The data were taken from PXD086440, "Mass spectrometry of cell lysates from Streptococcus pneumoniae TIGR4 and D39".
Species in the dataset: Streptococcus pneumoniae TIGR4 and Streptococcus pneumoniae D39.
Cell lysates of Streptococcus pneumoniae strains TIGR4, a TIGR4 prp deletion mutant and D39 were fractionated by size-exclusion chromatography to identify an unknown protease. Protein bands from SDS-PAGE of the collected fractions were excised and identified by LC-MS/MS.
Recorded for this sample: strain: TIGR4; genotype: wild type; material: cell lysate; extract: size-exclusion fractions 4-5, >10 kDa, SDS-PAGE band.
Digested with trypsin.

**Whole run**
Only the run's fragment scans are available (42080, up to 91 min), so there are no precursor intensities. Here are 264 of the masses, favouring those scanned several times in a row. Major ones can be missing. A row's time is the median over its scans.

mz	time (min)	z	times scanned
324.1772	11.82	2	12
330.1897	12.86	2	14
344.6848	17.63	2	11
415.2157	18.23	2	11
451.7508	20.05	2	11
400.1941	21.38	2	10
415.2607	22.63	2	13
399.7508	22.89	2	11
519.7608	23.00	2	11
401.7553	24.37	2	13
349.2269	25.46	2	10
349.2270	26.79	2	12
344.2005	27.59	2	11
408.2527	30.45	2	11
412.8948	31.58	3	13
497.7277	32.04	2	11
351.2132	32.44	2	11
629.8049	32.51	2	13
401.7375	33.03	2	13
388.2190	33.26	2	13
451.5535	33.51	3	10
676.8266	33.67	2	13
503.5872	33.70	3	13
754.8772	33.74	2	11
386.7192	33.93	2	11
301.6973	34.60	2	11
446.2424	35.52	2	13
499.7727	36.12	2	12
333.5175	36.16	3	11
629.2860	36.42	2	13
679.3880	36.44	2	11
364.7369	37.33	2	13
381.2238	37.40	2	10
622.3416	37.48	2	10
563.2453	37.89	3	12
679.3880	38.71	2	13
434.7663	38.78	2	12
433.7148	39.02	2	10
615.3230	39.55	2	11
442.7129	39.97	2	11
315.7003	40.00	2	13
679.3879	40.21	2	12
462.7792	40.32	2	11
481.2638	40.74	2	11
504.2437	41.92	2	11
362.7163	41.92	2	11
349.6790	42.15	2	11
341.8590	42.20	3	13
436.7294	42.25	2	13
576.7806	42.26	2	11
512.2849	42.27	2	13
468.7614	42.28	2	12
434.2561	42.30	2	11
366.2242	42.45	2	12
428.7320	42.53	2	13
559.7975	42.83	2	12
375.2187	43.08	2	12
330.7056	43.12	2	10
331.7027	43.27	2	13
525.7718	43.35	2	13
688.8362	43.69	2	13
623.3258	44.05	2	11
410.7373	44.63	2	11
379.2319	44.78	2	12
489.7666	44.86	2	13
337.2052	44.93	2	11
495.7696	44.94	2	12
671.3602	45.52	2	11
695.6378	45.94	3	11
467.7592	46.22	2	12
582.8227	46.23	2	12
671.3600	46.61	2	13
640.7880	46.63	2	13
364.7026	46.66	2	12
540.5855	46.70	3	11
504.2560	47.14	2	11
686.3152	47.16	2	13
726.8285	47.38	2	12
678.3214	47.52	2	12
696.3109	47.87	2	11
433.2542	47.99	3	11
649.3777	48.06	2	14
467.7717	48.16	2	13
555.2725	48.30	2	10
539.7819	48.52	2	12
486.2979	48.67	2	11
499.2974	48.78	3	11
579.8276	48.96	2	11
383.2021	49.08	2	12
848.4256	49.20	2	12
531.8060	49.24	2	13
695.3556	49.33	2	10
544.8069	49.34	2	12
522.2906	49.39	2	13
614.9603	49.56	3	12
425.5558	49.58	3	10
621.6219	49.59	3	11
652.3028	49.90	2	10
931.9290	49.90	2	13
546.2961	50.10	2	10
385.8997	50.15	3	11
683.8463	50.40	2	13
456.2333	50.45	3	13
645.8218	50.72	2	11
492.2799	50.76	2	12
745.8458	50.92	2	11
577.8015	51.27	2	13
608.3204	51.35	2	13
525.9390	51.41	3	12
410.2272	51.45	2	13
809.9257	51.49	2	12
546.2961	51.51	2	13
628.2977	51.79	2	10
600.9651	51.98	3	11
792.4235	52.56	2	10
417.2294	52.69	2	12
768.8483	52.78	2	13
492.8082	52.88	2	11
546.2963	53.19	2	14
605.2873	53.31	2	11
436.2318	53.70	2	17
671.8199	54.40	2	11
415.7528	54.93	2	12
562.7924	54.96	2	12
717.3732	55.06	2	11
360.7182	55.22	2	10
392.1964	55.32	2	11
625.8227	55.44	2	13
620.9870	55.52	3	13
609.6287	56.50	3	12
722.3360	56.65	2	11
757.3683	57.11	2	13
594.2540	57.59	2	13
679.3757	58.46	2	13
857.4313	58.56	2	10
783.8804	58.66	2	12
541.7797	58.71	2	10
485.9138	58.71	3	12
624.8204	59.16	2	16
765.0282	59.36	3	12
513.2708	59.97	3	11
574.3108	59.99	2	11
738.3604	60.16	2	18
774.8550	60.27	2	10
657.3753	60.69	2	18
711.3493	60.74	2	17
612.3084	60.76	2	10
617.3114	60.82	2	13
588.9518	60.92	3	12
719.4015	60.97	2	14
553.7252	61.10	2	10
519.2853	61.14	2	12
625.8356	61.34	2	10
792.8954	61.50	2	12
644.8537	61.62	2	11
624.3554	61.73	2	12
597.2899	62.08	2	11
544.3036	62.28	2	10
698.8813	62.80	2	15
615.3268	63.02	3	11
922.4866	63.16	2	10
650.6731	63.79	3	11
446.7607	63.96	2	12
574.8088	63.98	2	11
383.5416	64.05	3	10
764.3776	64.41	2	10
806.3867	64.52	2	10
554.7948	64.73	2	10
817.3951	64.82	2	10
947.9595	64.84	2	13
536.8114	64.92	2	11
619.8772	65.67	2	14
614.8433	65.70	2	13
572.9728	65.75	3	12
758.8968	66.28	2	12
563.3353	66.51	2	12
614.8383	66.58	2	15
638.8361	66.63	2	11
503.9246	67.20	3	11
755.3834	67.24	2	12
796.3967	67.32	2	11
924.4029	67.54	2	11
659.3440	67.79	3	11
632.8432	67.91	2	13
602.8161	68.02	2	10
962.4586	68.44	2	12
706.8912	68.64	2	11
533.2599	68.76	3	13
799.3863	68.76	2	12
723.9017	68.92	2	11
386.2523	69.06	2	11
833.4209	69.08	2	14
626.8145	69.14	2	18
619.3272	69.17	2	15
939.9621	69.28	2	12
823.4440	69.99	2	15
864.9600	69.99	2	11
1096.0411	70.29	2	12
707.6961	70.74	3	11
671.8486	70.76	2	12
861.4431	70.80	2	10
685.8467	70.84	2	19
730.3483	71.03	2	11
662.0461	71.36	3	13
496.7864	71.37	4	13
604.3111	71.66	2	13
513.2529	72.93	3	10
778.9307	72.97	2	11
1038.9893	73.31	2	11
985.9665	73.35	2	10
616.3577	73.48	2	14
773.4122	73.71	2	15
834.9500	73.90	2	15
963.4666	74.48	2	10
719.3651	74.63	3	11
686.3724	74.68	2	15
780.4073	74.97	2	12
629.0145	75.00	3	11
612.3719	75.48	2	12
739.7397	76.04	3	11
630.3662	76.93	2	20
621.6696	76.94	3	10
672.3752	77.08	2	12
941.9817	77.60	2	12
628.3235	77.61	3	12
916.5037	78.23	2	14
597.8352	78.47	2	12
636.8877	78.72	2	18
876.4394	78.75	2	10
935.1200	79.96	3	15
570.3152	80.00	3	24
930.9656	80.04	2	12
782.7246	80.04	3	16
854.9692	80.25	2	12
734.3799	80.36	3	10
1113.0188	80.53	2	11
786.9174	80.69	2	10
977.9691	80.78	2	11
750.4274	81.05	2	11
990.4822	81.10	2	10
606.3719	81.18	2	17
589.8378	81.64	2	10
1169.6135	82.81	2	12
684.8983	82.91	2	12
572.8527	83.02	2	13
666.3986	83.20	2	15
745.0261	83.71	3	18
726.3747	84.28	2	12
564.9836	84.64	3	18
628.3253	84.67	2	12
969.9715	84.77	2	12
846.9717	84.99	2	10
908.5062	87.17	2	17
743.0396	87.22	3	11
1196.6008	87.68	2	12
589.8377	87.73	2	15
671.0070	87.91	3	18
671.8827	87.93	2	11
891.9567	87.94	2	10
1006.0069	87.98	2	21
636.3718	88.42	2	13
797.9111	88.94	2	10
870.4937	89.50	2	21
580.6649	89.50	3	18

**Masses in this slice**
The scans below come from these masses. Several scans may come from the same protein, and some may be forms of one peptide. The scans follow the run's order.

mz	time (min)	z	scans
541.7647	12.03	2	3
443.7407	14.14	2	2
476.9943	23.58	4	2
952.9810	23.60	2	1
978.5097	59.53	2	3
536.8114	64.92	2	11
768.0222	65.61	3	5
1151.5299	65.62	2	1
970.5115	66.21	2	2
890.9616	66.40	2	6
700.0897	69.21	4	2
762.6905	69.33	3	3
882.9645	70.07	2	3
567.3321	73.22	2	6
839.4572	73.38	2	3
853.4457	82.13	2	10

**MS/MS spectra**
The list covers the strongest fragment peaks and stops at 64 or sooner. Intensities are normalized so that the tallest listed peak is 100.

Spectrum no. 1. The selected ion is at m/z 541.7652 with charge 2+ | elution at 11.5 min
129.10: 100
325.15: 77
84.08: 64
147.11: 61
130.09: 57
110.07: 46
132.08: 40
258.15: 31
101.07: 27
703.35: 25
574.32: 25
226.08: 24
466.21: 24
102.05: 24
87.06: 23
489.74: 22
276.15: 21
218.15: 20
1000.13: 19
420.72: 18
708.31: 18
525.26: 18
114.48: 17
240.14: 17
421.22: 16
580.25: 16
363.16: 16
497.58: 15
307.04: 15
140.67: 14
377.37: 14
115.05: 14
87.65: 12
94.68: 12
Peak identities:
147.11 → y1+ +K
276.15 → y2+ +E
574.32 → y5+ +AQV
703.35 → y6+ +E
420.72 → y7++ +H
580.25 → b5+
708.31 → b6+ +Q
129.10 → y1-H2O+
130.09 → y1-NH3+
258.15 → y2-H2O+
226.08 → b2-NH3+
87.06 → a1+
466.21 → int(QHEA)
84.08 → immonium K-NH3
101.07 → immonium Q
102.05 → immonium E
110.07 → immonium H
Possible sequences:
- NQHEAQVEK	99%

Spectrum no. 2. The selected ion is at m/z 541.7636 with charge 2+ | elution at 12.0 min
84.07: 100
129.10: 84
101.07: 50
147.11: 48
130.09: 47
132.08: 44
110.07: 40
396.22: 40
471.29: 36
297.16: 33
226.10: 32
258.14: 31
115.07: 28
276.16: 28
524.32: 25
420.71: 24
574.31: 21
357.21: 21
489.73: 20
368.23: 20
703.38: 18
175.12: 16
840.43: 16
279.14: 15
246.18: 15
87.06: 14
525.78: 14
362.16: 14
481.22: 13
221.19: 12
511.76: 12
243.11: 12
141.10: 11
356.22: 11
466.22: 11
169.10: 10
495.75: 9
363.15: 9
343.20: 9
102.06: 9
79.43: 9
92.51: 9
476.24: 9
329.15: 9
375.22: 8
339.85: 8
Same precursor as scan 1. Recurring here: that scan's y1+, y2+, y5+ and y7++.
Peak identities:
147.11 → y1+ +K
276.16 → y2+ +E
375.22 → y3+ +V
574.31 → y5+ +AQ
840.43 → y7+ +HE
420.71 → y7++
243.11 → b2+ +NQ
130.09 → y1-NH3+
258.14 → y2-H2O+
357.21 → y3-H2O+
362.16 → b3-H2O+
363.15 → b3-NH3+
87.06 → a1+
329.15 → int(EAQ)
101.07 → immonium Q
102.06 → immonium E
110.07 → immonium H
Possible sequences:
- NQHEAQVEK	99%

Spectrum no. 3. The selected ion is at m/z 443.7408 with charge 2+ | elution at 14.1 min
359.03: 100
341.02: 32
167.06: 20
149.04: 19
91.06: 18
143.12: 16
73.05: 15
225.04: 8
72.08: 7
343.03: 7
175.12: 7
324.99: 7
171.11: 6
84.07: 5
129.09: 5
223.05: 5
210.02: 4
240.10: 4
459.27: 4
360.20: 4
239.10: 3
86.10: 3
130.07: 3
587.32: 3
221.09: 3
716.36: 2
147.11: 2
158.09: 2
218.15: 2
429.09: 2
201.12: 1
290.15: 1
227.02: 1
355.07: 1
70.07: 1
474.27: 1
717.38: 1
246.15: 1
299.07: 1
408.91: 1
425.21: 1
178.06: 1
Peak identities:
175.12 → y1+ +R
246.15 → y2+ +A
360.20 → y3+ +N
459.27 → y4+ +V
587.32 → y5+ +Q
716.36 → y6+ +E
171.11 → b2+ +AV
158.09 → y1-NH3+
143.12 → a2+
72.08 → immonium V
Possible sequences:
- AVEQVNAR	99%

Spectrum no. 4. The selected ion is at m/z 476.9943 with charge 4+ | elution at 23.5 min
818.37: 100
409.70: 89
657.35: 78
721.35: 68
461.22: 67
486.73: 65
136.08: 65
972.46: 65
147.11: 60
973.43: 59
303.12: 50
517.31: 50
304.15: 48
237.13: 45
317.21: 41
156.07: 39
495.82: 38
Peak identities:
147.11 → y1+ +K
317.21 → y3+ +GL
721.35 → y6+ +M(+15.99)QE
237.13 → b2+ +VH
818.37 → b7+
409.70 → b7++
972.46 → b9+ +PG
486.73 → b9++
657.35 → y6-CH4SO+
Possible sequences:
- VHVHTEDPGLVM(+15.99)QEGLK	90%

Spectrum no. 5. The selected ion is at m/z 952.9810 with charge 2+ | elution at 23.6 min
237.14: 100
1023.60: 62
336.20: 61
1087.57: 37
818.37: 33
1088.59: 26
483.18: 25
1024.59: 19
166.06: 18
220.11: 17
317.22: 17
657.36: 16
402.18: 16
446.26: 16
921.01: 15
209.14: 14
Same neutral mass as scan 4, at another charge and at about the same time. Recurring here: that scan's b2+, b7+ and y3+.
Peak identities:
317.22 → y3+ +GLK
446.26 → y4+ +E
1087.57 → y10+
237.14 → b2+ +VH
336.20 → b3+ +V
818.37 → b7+
209.14 → a2+
483.18 → int(HTED)
Possible sequences:
- VHVHTEDPGLVM(+15.99)QEGLK	90%

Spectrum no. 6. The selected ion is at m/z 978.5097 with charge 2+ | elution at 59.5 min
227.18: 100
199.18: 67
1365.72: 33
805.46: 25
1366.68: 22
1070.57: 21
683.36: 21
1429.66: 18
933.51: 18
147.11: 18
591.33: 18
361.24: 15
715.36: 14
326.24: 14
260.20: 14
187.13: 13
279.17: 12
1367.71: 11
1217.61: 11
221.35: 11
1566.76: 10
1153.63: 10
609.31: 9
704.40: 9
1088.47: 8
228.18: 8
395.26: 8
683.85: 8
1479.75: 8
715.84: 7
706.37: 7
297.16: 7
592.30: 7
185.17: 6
Peak identities:
147.11 → y1+ +K
260.20 → y2+ +L
361.24 → y3+ +T
591.33 → y5+ +TE
704.40 → y6+ +L
805.46 → y7+ +T
933.51 → y8+ +Q
1070.57 → y9+ +H
1217.61 → y10+ +M(+15.99)
609.31 → y10++
715.36 → y12++ +PD
227.18 → b2+ +IL
326.24 → b3+ +V
683.36 → b12++
1566.76 → y14-CH4SO+
395.26 → b4-H2O+
199.18 → a2+
Possible sequences:
- ILVSNPDM(+15.99)HQTLTETLK	99%

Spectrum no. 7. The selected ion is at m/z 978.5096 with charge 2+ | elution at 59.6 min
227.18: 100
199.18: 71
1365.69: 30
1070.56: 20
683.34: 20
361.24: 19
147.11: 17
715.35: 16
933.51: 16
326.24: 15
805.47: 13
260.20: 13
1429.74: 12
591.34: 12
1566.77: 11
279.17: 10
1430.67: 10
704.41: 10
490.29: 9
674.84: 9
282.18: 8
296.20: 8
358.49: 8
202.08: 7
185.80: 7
Same precursor as scan 6 and at about the same time. Shared peaks include scan 6's y1+, y2+, y3+, y5+, y6+, y7+, y8+ and y12++.
Peak identities:
147.11 → y1+ +K
260.20 → y2+ +L
361.24 → y3+ +T
490.29 → y4+ +E
591.34 → y5+ +T
704.41 → y6+ +L
805.47 → y7+ +T
933.51 → y8+ +Q
715.35 → y12++
227.18 → b2+ +IL
326.24 → b3+ +V
1365.69 → b12+
683.34 → b12++
1566.77 → y14-CH4SO+
674.84 → b12-NH3++
199.18 → a2+
Possible sequences:
- ILVSNPDM(+15.99)HQTLTETLK	99%

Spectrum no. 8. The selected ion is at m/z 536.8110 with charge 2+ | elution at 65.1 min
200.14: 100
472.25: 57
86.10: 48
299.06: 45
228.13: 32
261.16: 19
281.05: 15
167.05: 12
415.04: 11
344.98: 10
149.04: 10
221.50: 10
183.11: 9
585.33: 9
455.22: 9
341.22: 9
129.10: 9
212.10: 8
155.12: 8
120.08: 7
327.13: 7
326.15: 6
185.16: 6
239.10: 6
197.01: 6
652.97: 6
Peak identities:
261.16 → y2+ +NK
472.25 → y4+ +PN
585.33 → y5+ +L
228.13 → b2+ +NI
341.22 → b3+ +I
129.10 → y1-H2O+
455.22 → y4-NH3+
200.14 → a2+
212.10 → int(PN)
326.15 → int(PNN)
86.10 → immonium L/I
120.08 → immonium F
Possible sequences:
- NIIFLPNNK	99%

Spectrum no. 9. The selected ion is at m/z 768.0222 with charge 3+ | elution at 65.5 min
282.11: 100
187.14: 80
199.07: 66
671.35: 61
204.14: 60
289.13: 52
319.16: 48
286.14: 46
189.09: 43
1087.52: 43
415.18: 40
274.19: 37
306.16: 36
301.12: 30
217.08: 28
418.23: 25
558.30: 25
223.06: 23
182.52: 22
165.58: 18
Peak identities:
204.14 → y2+ +GK
319.16 → y3+ +D
418.23 → y4+ +V
217.08 → b2+ +DT
199.07 → b2-H2O+
189.09 → a2+
286.14 → int(IDG)
415.18 → int(DGLE)
Possible sequences:
- DTTIDGLEIHENDNLGM(+15.99)VDGK	60%
- other	40%

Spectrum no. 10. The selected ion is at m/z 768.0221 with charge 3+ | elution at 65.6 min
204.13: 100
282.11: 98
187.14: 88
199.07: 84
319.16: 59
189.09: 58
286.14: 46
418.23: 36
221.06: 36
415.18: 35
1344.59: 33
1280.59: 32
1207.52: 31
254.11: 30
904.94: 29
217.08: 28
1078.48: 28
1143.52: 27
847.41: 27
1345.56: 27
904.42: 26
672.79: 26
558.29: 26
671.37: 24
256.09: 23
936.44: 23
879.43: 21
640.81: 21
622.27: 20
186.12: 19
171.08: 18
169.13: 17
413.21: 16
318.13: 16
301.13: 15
Peak identities:
204.13 → y2+ +GK
319.16 → y3+ +D
418.23 → y4+ +V
622.27 → y6+ +GM(+15.99)
1078.48 → y10+
1207.52 → y11+ +E
1344.59 → y12+ +H
672.79 → y12++
936.44 → y17++
217.08 → b2+ +DT
318.13 → b3+ +T
186.12 → y2-H2O+
558.29 → y6-CH4SO+
1143.52 → y11-CH4SO+
1280.59 → y12-CH4SO+
199.07 → b2-H2O+
413.21 → b4-H2O+
189.09 → a2+
286.14 → int(IDG)
Possible sequences:
- DTTIDGLEIHENDNLGM(+15.99)VDGK	99%

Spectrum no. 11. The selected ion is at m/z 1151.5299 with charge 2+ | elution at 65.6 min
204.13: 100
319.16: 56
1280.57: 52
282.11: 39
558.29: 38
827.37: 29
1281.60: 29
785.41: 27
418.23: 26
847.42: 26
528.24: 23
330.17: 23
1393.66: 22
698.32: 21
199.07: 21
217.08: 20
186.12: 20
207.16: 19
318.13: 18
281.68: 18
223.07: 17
Same neutral mass as scan 10, in a different charge state and at about the same time. Recurring here: scan 10's b2+, b3+, y2+, y3+ and y4+.
Peak identities:
204.13 → y2+ +GK
319.16 → y3+ +D
418.23 → y4+ +V
217.08 → b2+ +DT
318.13 → b3+ +T
186.12 → y2-H2O+
558.29 → y6-CH4SO+
785.41 → y8-CH4SO+
199.07 → b2-H2O+
827.37 → b8-H2O+
Possible sequences:
- DTTIDGLEIHENDNLGM(+15.99)VDGK	90%

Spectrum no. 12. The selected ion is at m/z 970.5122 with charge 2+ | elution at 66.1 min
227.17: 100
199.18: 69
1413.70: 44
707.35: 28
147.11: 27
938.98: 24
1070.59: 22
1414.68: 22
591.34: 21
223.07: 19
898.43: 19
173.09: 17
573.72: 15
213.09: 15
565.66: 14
Against scan 7, the neutral mass is about 15.99 Da lighter. Recurring here: scan 7's b2+, y1+ and y5+. Moved by the same mass, divided by the ion's charge: scan 7's y12++ to 707.35.
Peak identities:
147.11 → y1+ +K
591.34 → y5+
1070.59 → y9+
1413.70 → y12+ +PDM
707.35 → y12++
227.17 → b2+ +IL
199.18 → a2+
213.09 → int(PD)
Possible sequences:
- ILVSNPDMHQTLTETLK	90%

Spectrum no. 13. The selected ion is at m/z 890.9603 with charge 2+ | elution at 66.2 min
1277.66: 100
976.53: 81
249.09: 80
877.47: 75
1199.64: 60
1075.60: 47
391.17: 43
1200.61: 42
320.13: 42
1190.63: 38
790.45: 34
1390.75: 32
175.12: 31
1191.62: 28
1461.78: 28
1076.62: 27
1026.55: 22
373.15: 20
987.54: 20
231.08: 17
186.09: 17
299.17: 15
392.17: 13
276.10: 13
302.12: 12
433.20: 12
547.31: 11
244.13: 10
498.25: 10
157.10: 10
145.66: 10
Peak identities:
175.12 → y1+ +R
547.31 → y5+
790.45 → y8+ +GSV
877.47 → y9+ +S
976.53 → y10+ +V
1075.60 → y11+ +V
1190.63 → y12+ +D
1277.66 → y13+ +S
1390.75 → y14+ +L
1461.78 → y15+ +A
249.09 → b2+ +M(+15.99)T
320.13 → b3+ +A
391.17 → b4+ +A
231.08 → b2-H2O+
302.12 → b3-H2O+
373.15 → b4-H2O+
Possible sequences:
- M(+15.99)TAALSDVVSGSVTTAVR	99%

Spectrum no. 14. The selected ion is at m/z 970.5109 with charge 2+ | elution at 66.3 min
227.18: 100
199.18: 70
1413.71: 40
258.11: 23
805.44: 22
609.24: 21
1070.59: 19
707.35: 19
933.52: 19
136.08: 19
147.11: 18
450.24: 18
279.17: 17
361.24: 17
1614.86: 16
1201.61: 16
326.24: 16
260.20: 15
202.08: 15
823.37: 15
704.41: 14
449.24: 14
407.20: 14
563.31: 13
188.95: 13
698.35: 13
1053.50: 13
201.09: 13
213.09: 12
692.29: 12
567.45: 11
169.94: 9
Same precursor as scan 12 and at about the same time. The peaks in common include scan 12's b2+, y1+, y9+, y12+ and y12++.
Peak identities:
147.11 → y1+ +K
260.20 → y2+ +L
361.24 → y3+ +T
704.41 → y6+ +LTE
933.52 → y8+ +QT
1070.59 → y9+ +H
1201.61 → y10+ +M
1413.71 → y12+ +PD
707.35 → y12++
227.18 → b2+ +IL
326.24 → b3+ +V
698.35 → y12-H2O++
199.18 → a2+
202.08 → int(SN)
Possible sequences:
- ILVSNPDMHQTLTETLK	99%

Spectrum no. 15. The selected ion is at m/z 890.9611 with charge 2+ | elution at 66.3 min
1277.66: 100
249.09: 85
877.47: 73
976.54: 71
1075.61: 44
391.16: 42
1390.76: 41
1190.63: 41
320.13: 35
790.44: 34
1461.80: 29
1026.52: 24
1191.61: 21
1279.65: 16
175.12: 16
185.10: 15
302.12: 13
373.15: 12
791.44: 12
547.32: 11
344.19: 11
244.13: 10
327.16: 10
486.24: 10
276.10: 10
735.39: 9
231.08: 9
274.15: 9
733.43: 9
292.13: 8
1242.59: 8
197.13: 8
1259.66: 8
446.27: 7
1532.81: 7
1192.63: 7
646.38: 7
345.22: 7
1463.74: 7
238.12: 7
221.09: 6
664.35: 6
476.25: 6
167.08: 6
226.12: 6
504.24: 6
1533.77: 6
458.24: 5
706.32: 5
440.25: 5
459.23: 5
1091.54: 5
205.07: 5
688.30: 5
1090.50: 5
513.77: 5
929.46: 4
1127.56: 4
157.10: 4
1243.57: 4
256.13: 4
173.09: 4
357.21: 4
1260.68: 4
Same precursor as scan 13 and at about the same time. Shared peaks include that scan's y8+, y9+, y10+, y11+, y12+, y13+, y14+ and y15+.
Peak identities:
175.12 → y1+ +R
345.22 → y3+ +AV
446.27 → y4+ +T
547.32 → y5+ +T
646.38 → y6+ +V
733.43 → y7+ +S
790.44 → y8+ +G
877.47 → y9+ +S
976.54 → y10+ +V
1075.61 → y11+ +V
1190.63 → y12+ +D
1277.66 → y13+ +S
1390.76 → y14+ +L
1461.80 → y15+ +A
1532.81 → y16+ +A
249.09 → b2+ +M(+15.99)T
320.13 → b3+ +A
391.16 → b4+ +A
504.24 → b5+ +L
706.32 → b7+ +SD
1259.66 → y13-H2O+
231.08 → b2-H2O+
256.13 → b3-CH4SO+
302.12 → b3-H2O+
327.16 → b4-CH4SO+
373.15 → b4-H2O+
486.24 → b5-H2O+
688.30 → b7-H2O+
221.09 → a2+
292.13 → a3+
476.25 → a5+
173.09 → int(TA)
226.12 → int(TAA-H2O)
244.13 → int(TAA)
357.21 → int(TAAL)
Possible sequences:
- M(+15.99)TAALSDVVSGSVTTAVR	99%

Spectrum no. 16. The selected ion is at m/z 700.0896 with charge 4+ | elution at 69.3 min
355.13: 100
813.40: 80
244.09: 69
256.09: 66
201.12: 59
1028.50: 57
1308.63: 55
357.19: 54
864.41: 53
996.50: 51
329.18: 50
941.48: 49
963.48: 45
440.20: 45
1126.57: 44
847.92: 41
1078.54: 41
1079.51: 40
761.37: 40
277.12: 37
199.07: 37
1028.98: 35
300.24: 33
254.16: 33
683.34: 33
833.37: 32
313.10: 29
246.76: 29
Peak identities:
813.40 → y6+
941.48 → y7+ +Q
1078.54 → y8+ +H
1308.63 → y10+ +TE
256.09 → b3-H2O+
244.09 → int(GAD)
Possible sequences:
- GSEGADLISM(+15.99)KGDVITEHQFYEQVK	35%
- other	65%

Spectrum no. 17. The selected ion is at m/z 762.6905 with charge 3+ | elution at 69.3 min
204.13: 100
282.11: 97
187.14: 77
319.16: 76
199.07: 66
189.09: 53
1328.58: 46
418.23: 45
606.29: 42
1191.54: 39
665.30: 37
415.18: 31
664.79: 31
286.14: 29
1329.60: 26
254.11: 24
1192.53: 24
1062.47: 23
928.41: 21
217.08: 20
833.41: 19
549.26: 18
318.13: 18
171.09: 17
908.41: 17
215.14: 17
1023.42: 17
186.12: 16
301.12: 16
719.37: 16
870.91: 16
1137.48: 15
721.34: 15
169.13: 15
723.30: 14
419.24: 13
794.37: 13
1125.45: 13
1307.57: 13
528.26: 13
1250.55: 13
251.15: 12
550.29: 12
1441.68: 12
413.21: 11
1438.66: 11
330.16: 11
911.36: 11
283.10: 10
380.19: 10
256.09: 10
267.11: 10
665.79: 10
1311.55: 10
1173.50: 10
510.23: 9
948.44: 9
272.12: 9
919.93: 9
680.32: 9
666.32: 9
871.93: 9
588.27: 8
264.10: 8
Compared with scan 10, this peptide measures about 15.99 Da lighter. The peaks in common include scan 10's b2+, b3+, y2+, y3+ and y4+. Shifted by that mass, divided by the ion's charge: that scan's y6+ to 606.29, y10+ to 1062.47, y11+ to 1191.54, y12+ to 1328.58, y12++ to 664.79.
Peak identities:
204.13 → y2+ +GK
319.16 → y3+ +D
418.23 → y4+ +V
549.26 → y5+ +M
606.29 → y6+ +G
719.37 → y7+ +L
833.41 → y8+ +N
948.44 → y9+ +D
1062.47 → y10+ +N
1191.54 → y11+ +E
1328.58 → y12+ +H
664.79 → y12++
1441.68 → y13+ +I
721.34 → y13++
870.91 → y16++ +GLE
217.08 → b2+ +DT
318.13 → b3+ +T
186.12 → y2-H2O+
1173.50 → y11-H2O+
1311.55 → y12-NH3+
919.93 → y17-NH3++
199.07 → b2-H2O+
413.21 → b4-H2O+
189.09 → a2+
215.14 → int(TI)
251.15 → int(IH)
267.11 → int(HE)
272.12 → int(VDG)
286.14 → int(IDG)
330.16 → int(TID)
380.19 → int(EIH)
Possible sequences:
- DTTIDGLEIHENDNLGMVDGK	99%

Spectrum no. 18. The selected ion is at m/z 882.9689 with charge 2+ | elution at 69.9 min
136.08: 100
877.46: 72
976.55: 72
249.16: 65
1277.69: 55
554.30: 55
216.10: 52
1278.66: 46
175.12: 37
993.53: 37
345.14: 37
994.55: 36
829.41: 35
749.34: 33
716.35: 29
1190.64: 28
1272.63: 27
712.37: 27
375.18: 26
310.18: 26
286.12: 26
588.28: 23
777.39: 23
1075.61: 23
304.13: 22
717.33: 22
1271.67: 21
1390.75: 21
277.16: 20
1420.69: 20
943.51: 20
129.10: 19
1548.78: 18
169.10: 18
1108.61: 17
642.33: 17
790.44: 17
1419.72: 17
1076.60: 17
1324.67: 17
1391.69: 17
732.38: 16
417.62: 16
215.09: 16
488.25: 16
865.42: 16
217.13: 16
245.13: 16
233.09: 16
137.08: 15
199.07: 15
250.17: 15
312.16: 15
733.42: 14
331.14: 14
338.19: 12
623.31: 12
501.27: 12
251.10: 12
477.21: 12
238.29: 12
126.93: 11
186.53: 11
Relative to scan 13, the neutral mass is about 15.98 Da lighter. The peaks in common include that scan's y1+, y8+, y9+, y10+, y11+, y12+, y13+ and y14+. Moved by the same mass: that scan's b4+ to 375.18.
Peak identities:
175.12 → y1+ +R
733.42 → y7+
790.44 → y8+ +G
877.46 → y9+ +S
976.55 → y10+ +V
1075.61 → y11+ +V
1190.64 → y12+ +D
1277.69 → y13+ +S
1390.75 → y14+ +L
233.09 → b2+ +MT
304.13 → b3+ +A
375.18 → b4+ +A
488.25 → b5+ +L
1420.69 → b15+
215.09 → b2-H2O+
286.12 → b3-H2O+
Possible sequences:
- MTAALSDVVSGSVTTAVR	90%

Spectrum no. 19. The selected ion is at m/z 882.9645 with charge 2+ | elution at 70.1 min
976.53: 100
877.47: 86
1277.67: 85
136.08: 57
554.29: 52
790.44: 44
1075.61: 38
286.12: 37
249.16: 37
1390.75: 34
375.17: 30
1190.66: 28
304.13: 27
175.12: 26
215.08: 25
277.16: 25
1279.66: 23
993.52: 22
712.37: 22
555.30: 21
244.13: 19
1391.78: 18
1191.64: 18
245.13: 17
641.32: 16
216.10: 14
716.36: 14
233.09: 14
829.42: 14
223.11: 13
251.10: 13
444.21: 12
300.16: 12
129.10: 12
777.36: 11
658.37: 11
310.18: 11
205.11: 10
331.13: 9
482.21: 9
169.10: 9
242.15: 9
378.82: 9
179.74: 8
Same precursor as scan 18 and at about the same time. Shared peaks include that scan's b4+, y1+, y8+, y9+, y10+, y11+, y13+ and y14+.
Peak identities:
175.12 → y1+ +R
790.44 → y8+
877.47 → y9+ +S
976.53 → y10+ +V
1075.61 → y11+ +V
1277.67 → y13+ +SD
1390.75 → y14+ +L
233.09 → b2+ +MT
304.13 → b3+ +A
375.17 → b4+ +A
215.08 → b2-H2O+
286.12 → b3-H2O+
Possible sequences:
- MTAALSDVVSGSVTTAVR	99%

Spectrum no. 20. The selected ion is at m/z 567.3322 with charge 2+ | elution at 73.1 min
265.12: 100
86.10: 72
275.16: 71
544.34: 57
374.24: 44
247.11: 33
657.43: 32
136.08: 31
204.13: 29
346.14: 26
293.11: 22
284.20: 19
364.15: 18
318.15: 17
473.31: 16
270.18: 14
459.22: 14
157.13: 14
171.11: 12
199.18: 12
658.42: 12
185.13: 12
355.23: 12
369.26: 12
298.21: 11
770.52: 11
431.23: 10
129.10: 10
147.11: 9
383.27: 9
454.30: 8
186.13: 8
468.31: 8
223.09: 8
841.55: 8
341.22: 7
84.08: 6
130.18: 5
Peak identities:
147.11 → y1+ +K
204.13 → y2+ +G
374.24 → y4+ +VA
473.31 → y5+ +V
544.34 → y6+ +A
657.43 → y7+ +I
770.52 → y8+ +L
841.55 → y9+ +A
293.11 → b2+ +EY
364.15 → b3+ +A
129.10 → y1-H2O+
186.13 → y2-H2O+
346.14 → b3-H2O+
459.22 → b4-H2O+
265.12 → a2+
157.13 → int(AL-CO)
171.11 → int(AV)
185.13 → int(AL)
270.18 → int(AVV)
284.20 → int(IAV)
383.27 → int(IAVV)
84.08 → immonium K-NH3
86.10 → immonium L/I
136.08 → immonium Y
Possible sequences:
- EYALIAVVAGK	99%

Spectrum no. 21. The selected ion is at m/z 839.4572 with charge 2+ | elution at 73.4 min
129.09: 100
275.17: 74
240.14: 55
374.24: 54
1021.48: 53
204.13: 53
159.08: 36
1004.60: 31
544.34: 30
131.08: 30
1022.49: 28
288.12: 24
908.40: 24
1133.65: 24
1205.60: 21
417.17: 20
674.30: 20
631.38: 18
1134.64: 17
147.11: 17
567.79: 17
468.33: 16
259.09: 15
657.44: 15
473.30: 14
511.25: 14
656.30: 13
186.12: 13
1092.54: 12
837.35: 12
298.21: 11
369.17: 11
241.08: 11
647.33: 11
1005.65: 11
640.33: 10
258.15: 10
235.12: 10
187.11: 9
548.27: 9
Compared with scan 20, the neutral mass is about 544.25 Da heavier. The peaks in common include scan 20's y1+, y2+, y4+, y5+, y6+ and y7+. Shifted by that mass: that scan's b2+ to 837.35 (b7+ here), b3+ to 908.40 (b8+ here).
Peak identities:
147.11 → y1+ +K
204.13 → y2+ +G
275.17 → y3+ +A
374.24 → y4+ +V
473.30 → y5+ +V
544.34 → y6+ +A
657.44 → y7+ +I
1004.60 → y10+ +YAL
1133.65 → y11+ +E
631.38 → y12++ +K
159.08 → b2+ +SA
288.12 → b3+ +E
417.17 → b4+ +E
674.30 → b6+ +KE
837.35 → b7+ +Y
908.40 → b8+ +A
1021.48 → b9+ +L
511.25 → b9++
567.79 → b10++ +I
1205.60 → b11+ +A
186.12 → y2-H2O+
187.11 → y2-NH3+
258.15 → y3-NH3+
131.08 → a2+
241.08 → int(EE-H2O)
259.09 → int(EE)
Possible sequences:
- SAEEKEYALIAVVAGK	99%

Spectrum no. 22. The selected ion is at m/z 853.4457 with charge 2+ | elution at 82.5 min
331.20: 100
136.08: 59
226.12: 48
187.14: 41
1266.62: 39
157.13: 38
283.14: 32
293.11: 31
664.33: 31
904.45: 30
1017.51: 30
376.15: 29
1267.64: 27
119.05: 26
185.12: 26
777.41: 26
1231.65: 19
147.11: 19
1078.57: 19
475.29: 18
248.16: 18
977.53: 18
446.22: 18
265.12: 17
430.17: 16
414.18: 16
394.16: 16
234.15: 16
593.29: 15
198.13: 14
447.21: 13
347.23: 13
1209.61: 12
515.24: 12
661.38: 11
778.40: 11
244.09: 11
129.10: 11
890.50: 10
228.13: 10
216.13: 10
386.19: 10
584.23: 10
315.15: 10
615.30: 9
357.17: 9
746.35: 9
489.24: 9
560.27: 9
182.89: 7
Peak identities:
147.11 → y1+ +K
234.15 → y2+ +S
331.20 → y3+ +P
446.22 → y4+ +D
593.29 → y5+ +F
664.33 → y6+ +A
777.41 → y7+ +L
890.50 → y8+ +L
977.53 → y9+ +S
1078.57 → y10+ +T
1209.61 → y11+ +M
1266.62 → y12+ +G
129.10 → y1-H2O+
216.13 → y2-H2O+
187.14 → a2+
414.18 → int(PQGM)
Possible sequences:
- TLPQGMTSLLAFDPSK	99%

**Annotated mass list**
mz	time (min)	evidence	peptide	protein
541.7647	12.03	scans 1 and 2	NQHEAQVEK	DhaL domain-containing protein (A0A0H2UNS2)
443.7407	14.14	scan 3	AVEQVNAR	DhaL domain-containing protein (A0A0H2UNS2)
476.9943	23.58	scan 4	VHVHTEDPGLVM(+15.99)QEGLK	DhaL domain-containing protein (A0A0H2UNS2)
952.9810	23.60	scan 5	VHVHTEDPGLVM(+15.99)QEGLK	DhaL domain-containing protein (A0A0H2UNS2)
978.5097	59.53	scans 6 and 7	ILVSNPDM(+15.99)HQTLTETLK	DhaL domain-containing protein (A0A0H2UNS2)
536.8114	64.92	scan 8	NIIFLPNNK	DhaL domain-containing protein (A0A0H2UNS2)
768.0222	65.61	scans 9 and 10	DTTIDGLEIHENDNLGM(+15.99)VDGK	DhaL domain-containing protein (A0A0H2UNS2)
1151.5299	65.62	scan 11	DTTIDGLEIHENDNLGM(+15.99)VDGK	DhaL domain-containing protein (A0A0H2UNS2)
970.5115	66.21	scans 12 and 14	ILVSNPDMHQTLTETLK	DhaL domain-containing protein (A0A0H2UNS2)
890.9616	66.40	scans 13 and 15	M(+15.99)TAALSDVVSGSVTTAVR	DhaL domain-containing protein (A0A0H2UNS2)
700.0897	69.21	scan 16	GSEGADLISM(+15.99)KGDVITEHQFYEQVK (only a guess)	prsA, if the peptide is right
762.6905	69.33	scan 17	DTTIDGLEIHENDNLGMVDGK	DhaL domain-containing protein (A0A0H2UNS2)
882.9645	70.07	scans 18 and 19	MTAALSDVVSGSVTTAVR	DhaL domain-containing protein (A0A0H2UNS2)
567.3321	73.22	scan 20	EYALIAVVAGK	DhaL domain-containing protein (A0A0H2UNS2)
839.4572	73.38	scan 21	SAEEKEYALIAVVAGK	DhaL domain-containing protein (A0A0H2UNS2)
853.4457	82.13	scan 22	TLPQGMTSLLAFDPSK	DhaL domain-containing protein (A0A0H2UNS2)

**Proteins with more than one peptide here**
- Scans 1, 2, 3, 4, 5, 6, 7, 8, 10, 11, 12, 13, 14, 15, 17, 18, 19, 20, 21 and 22: 10 peptides of DhaL domain-containing protein (SP_0443, A0A0H2UNS2). These scans cover residues 288-304, 318-326, 334-349, 380-396, 420-435 and 444-499 of its 555 residues. Scan 9 may belong here too.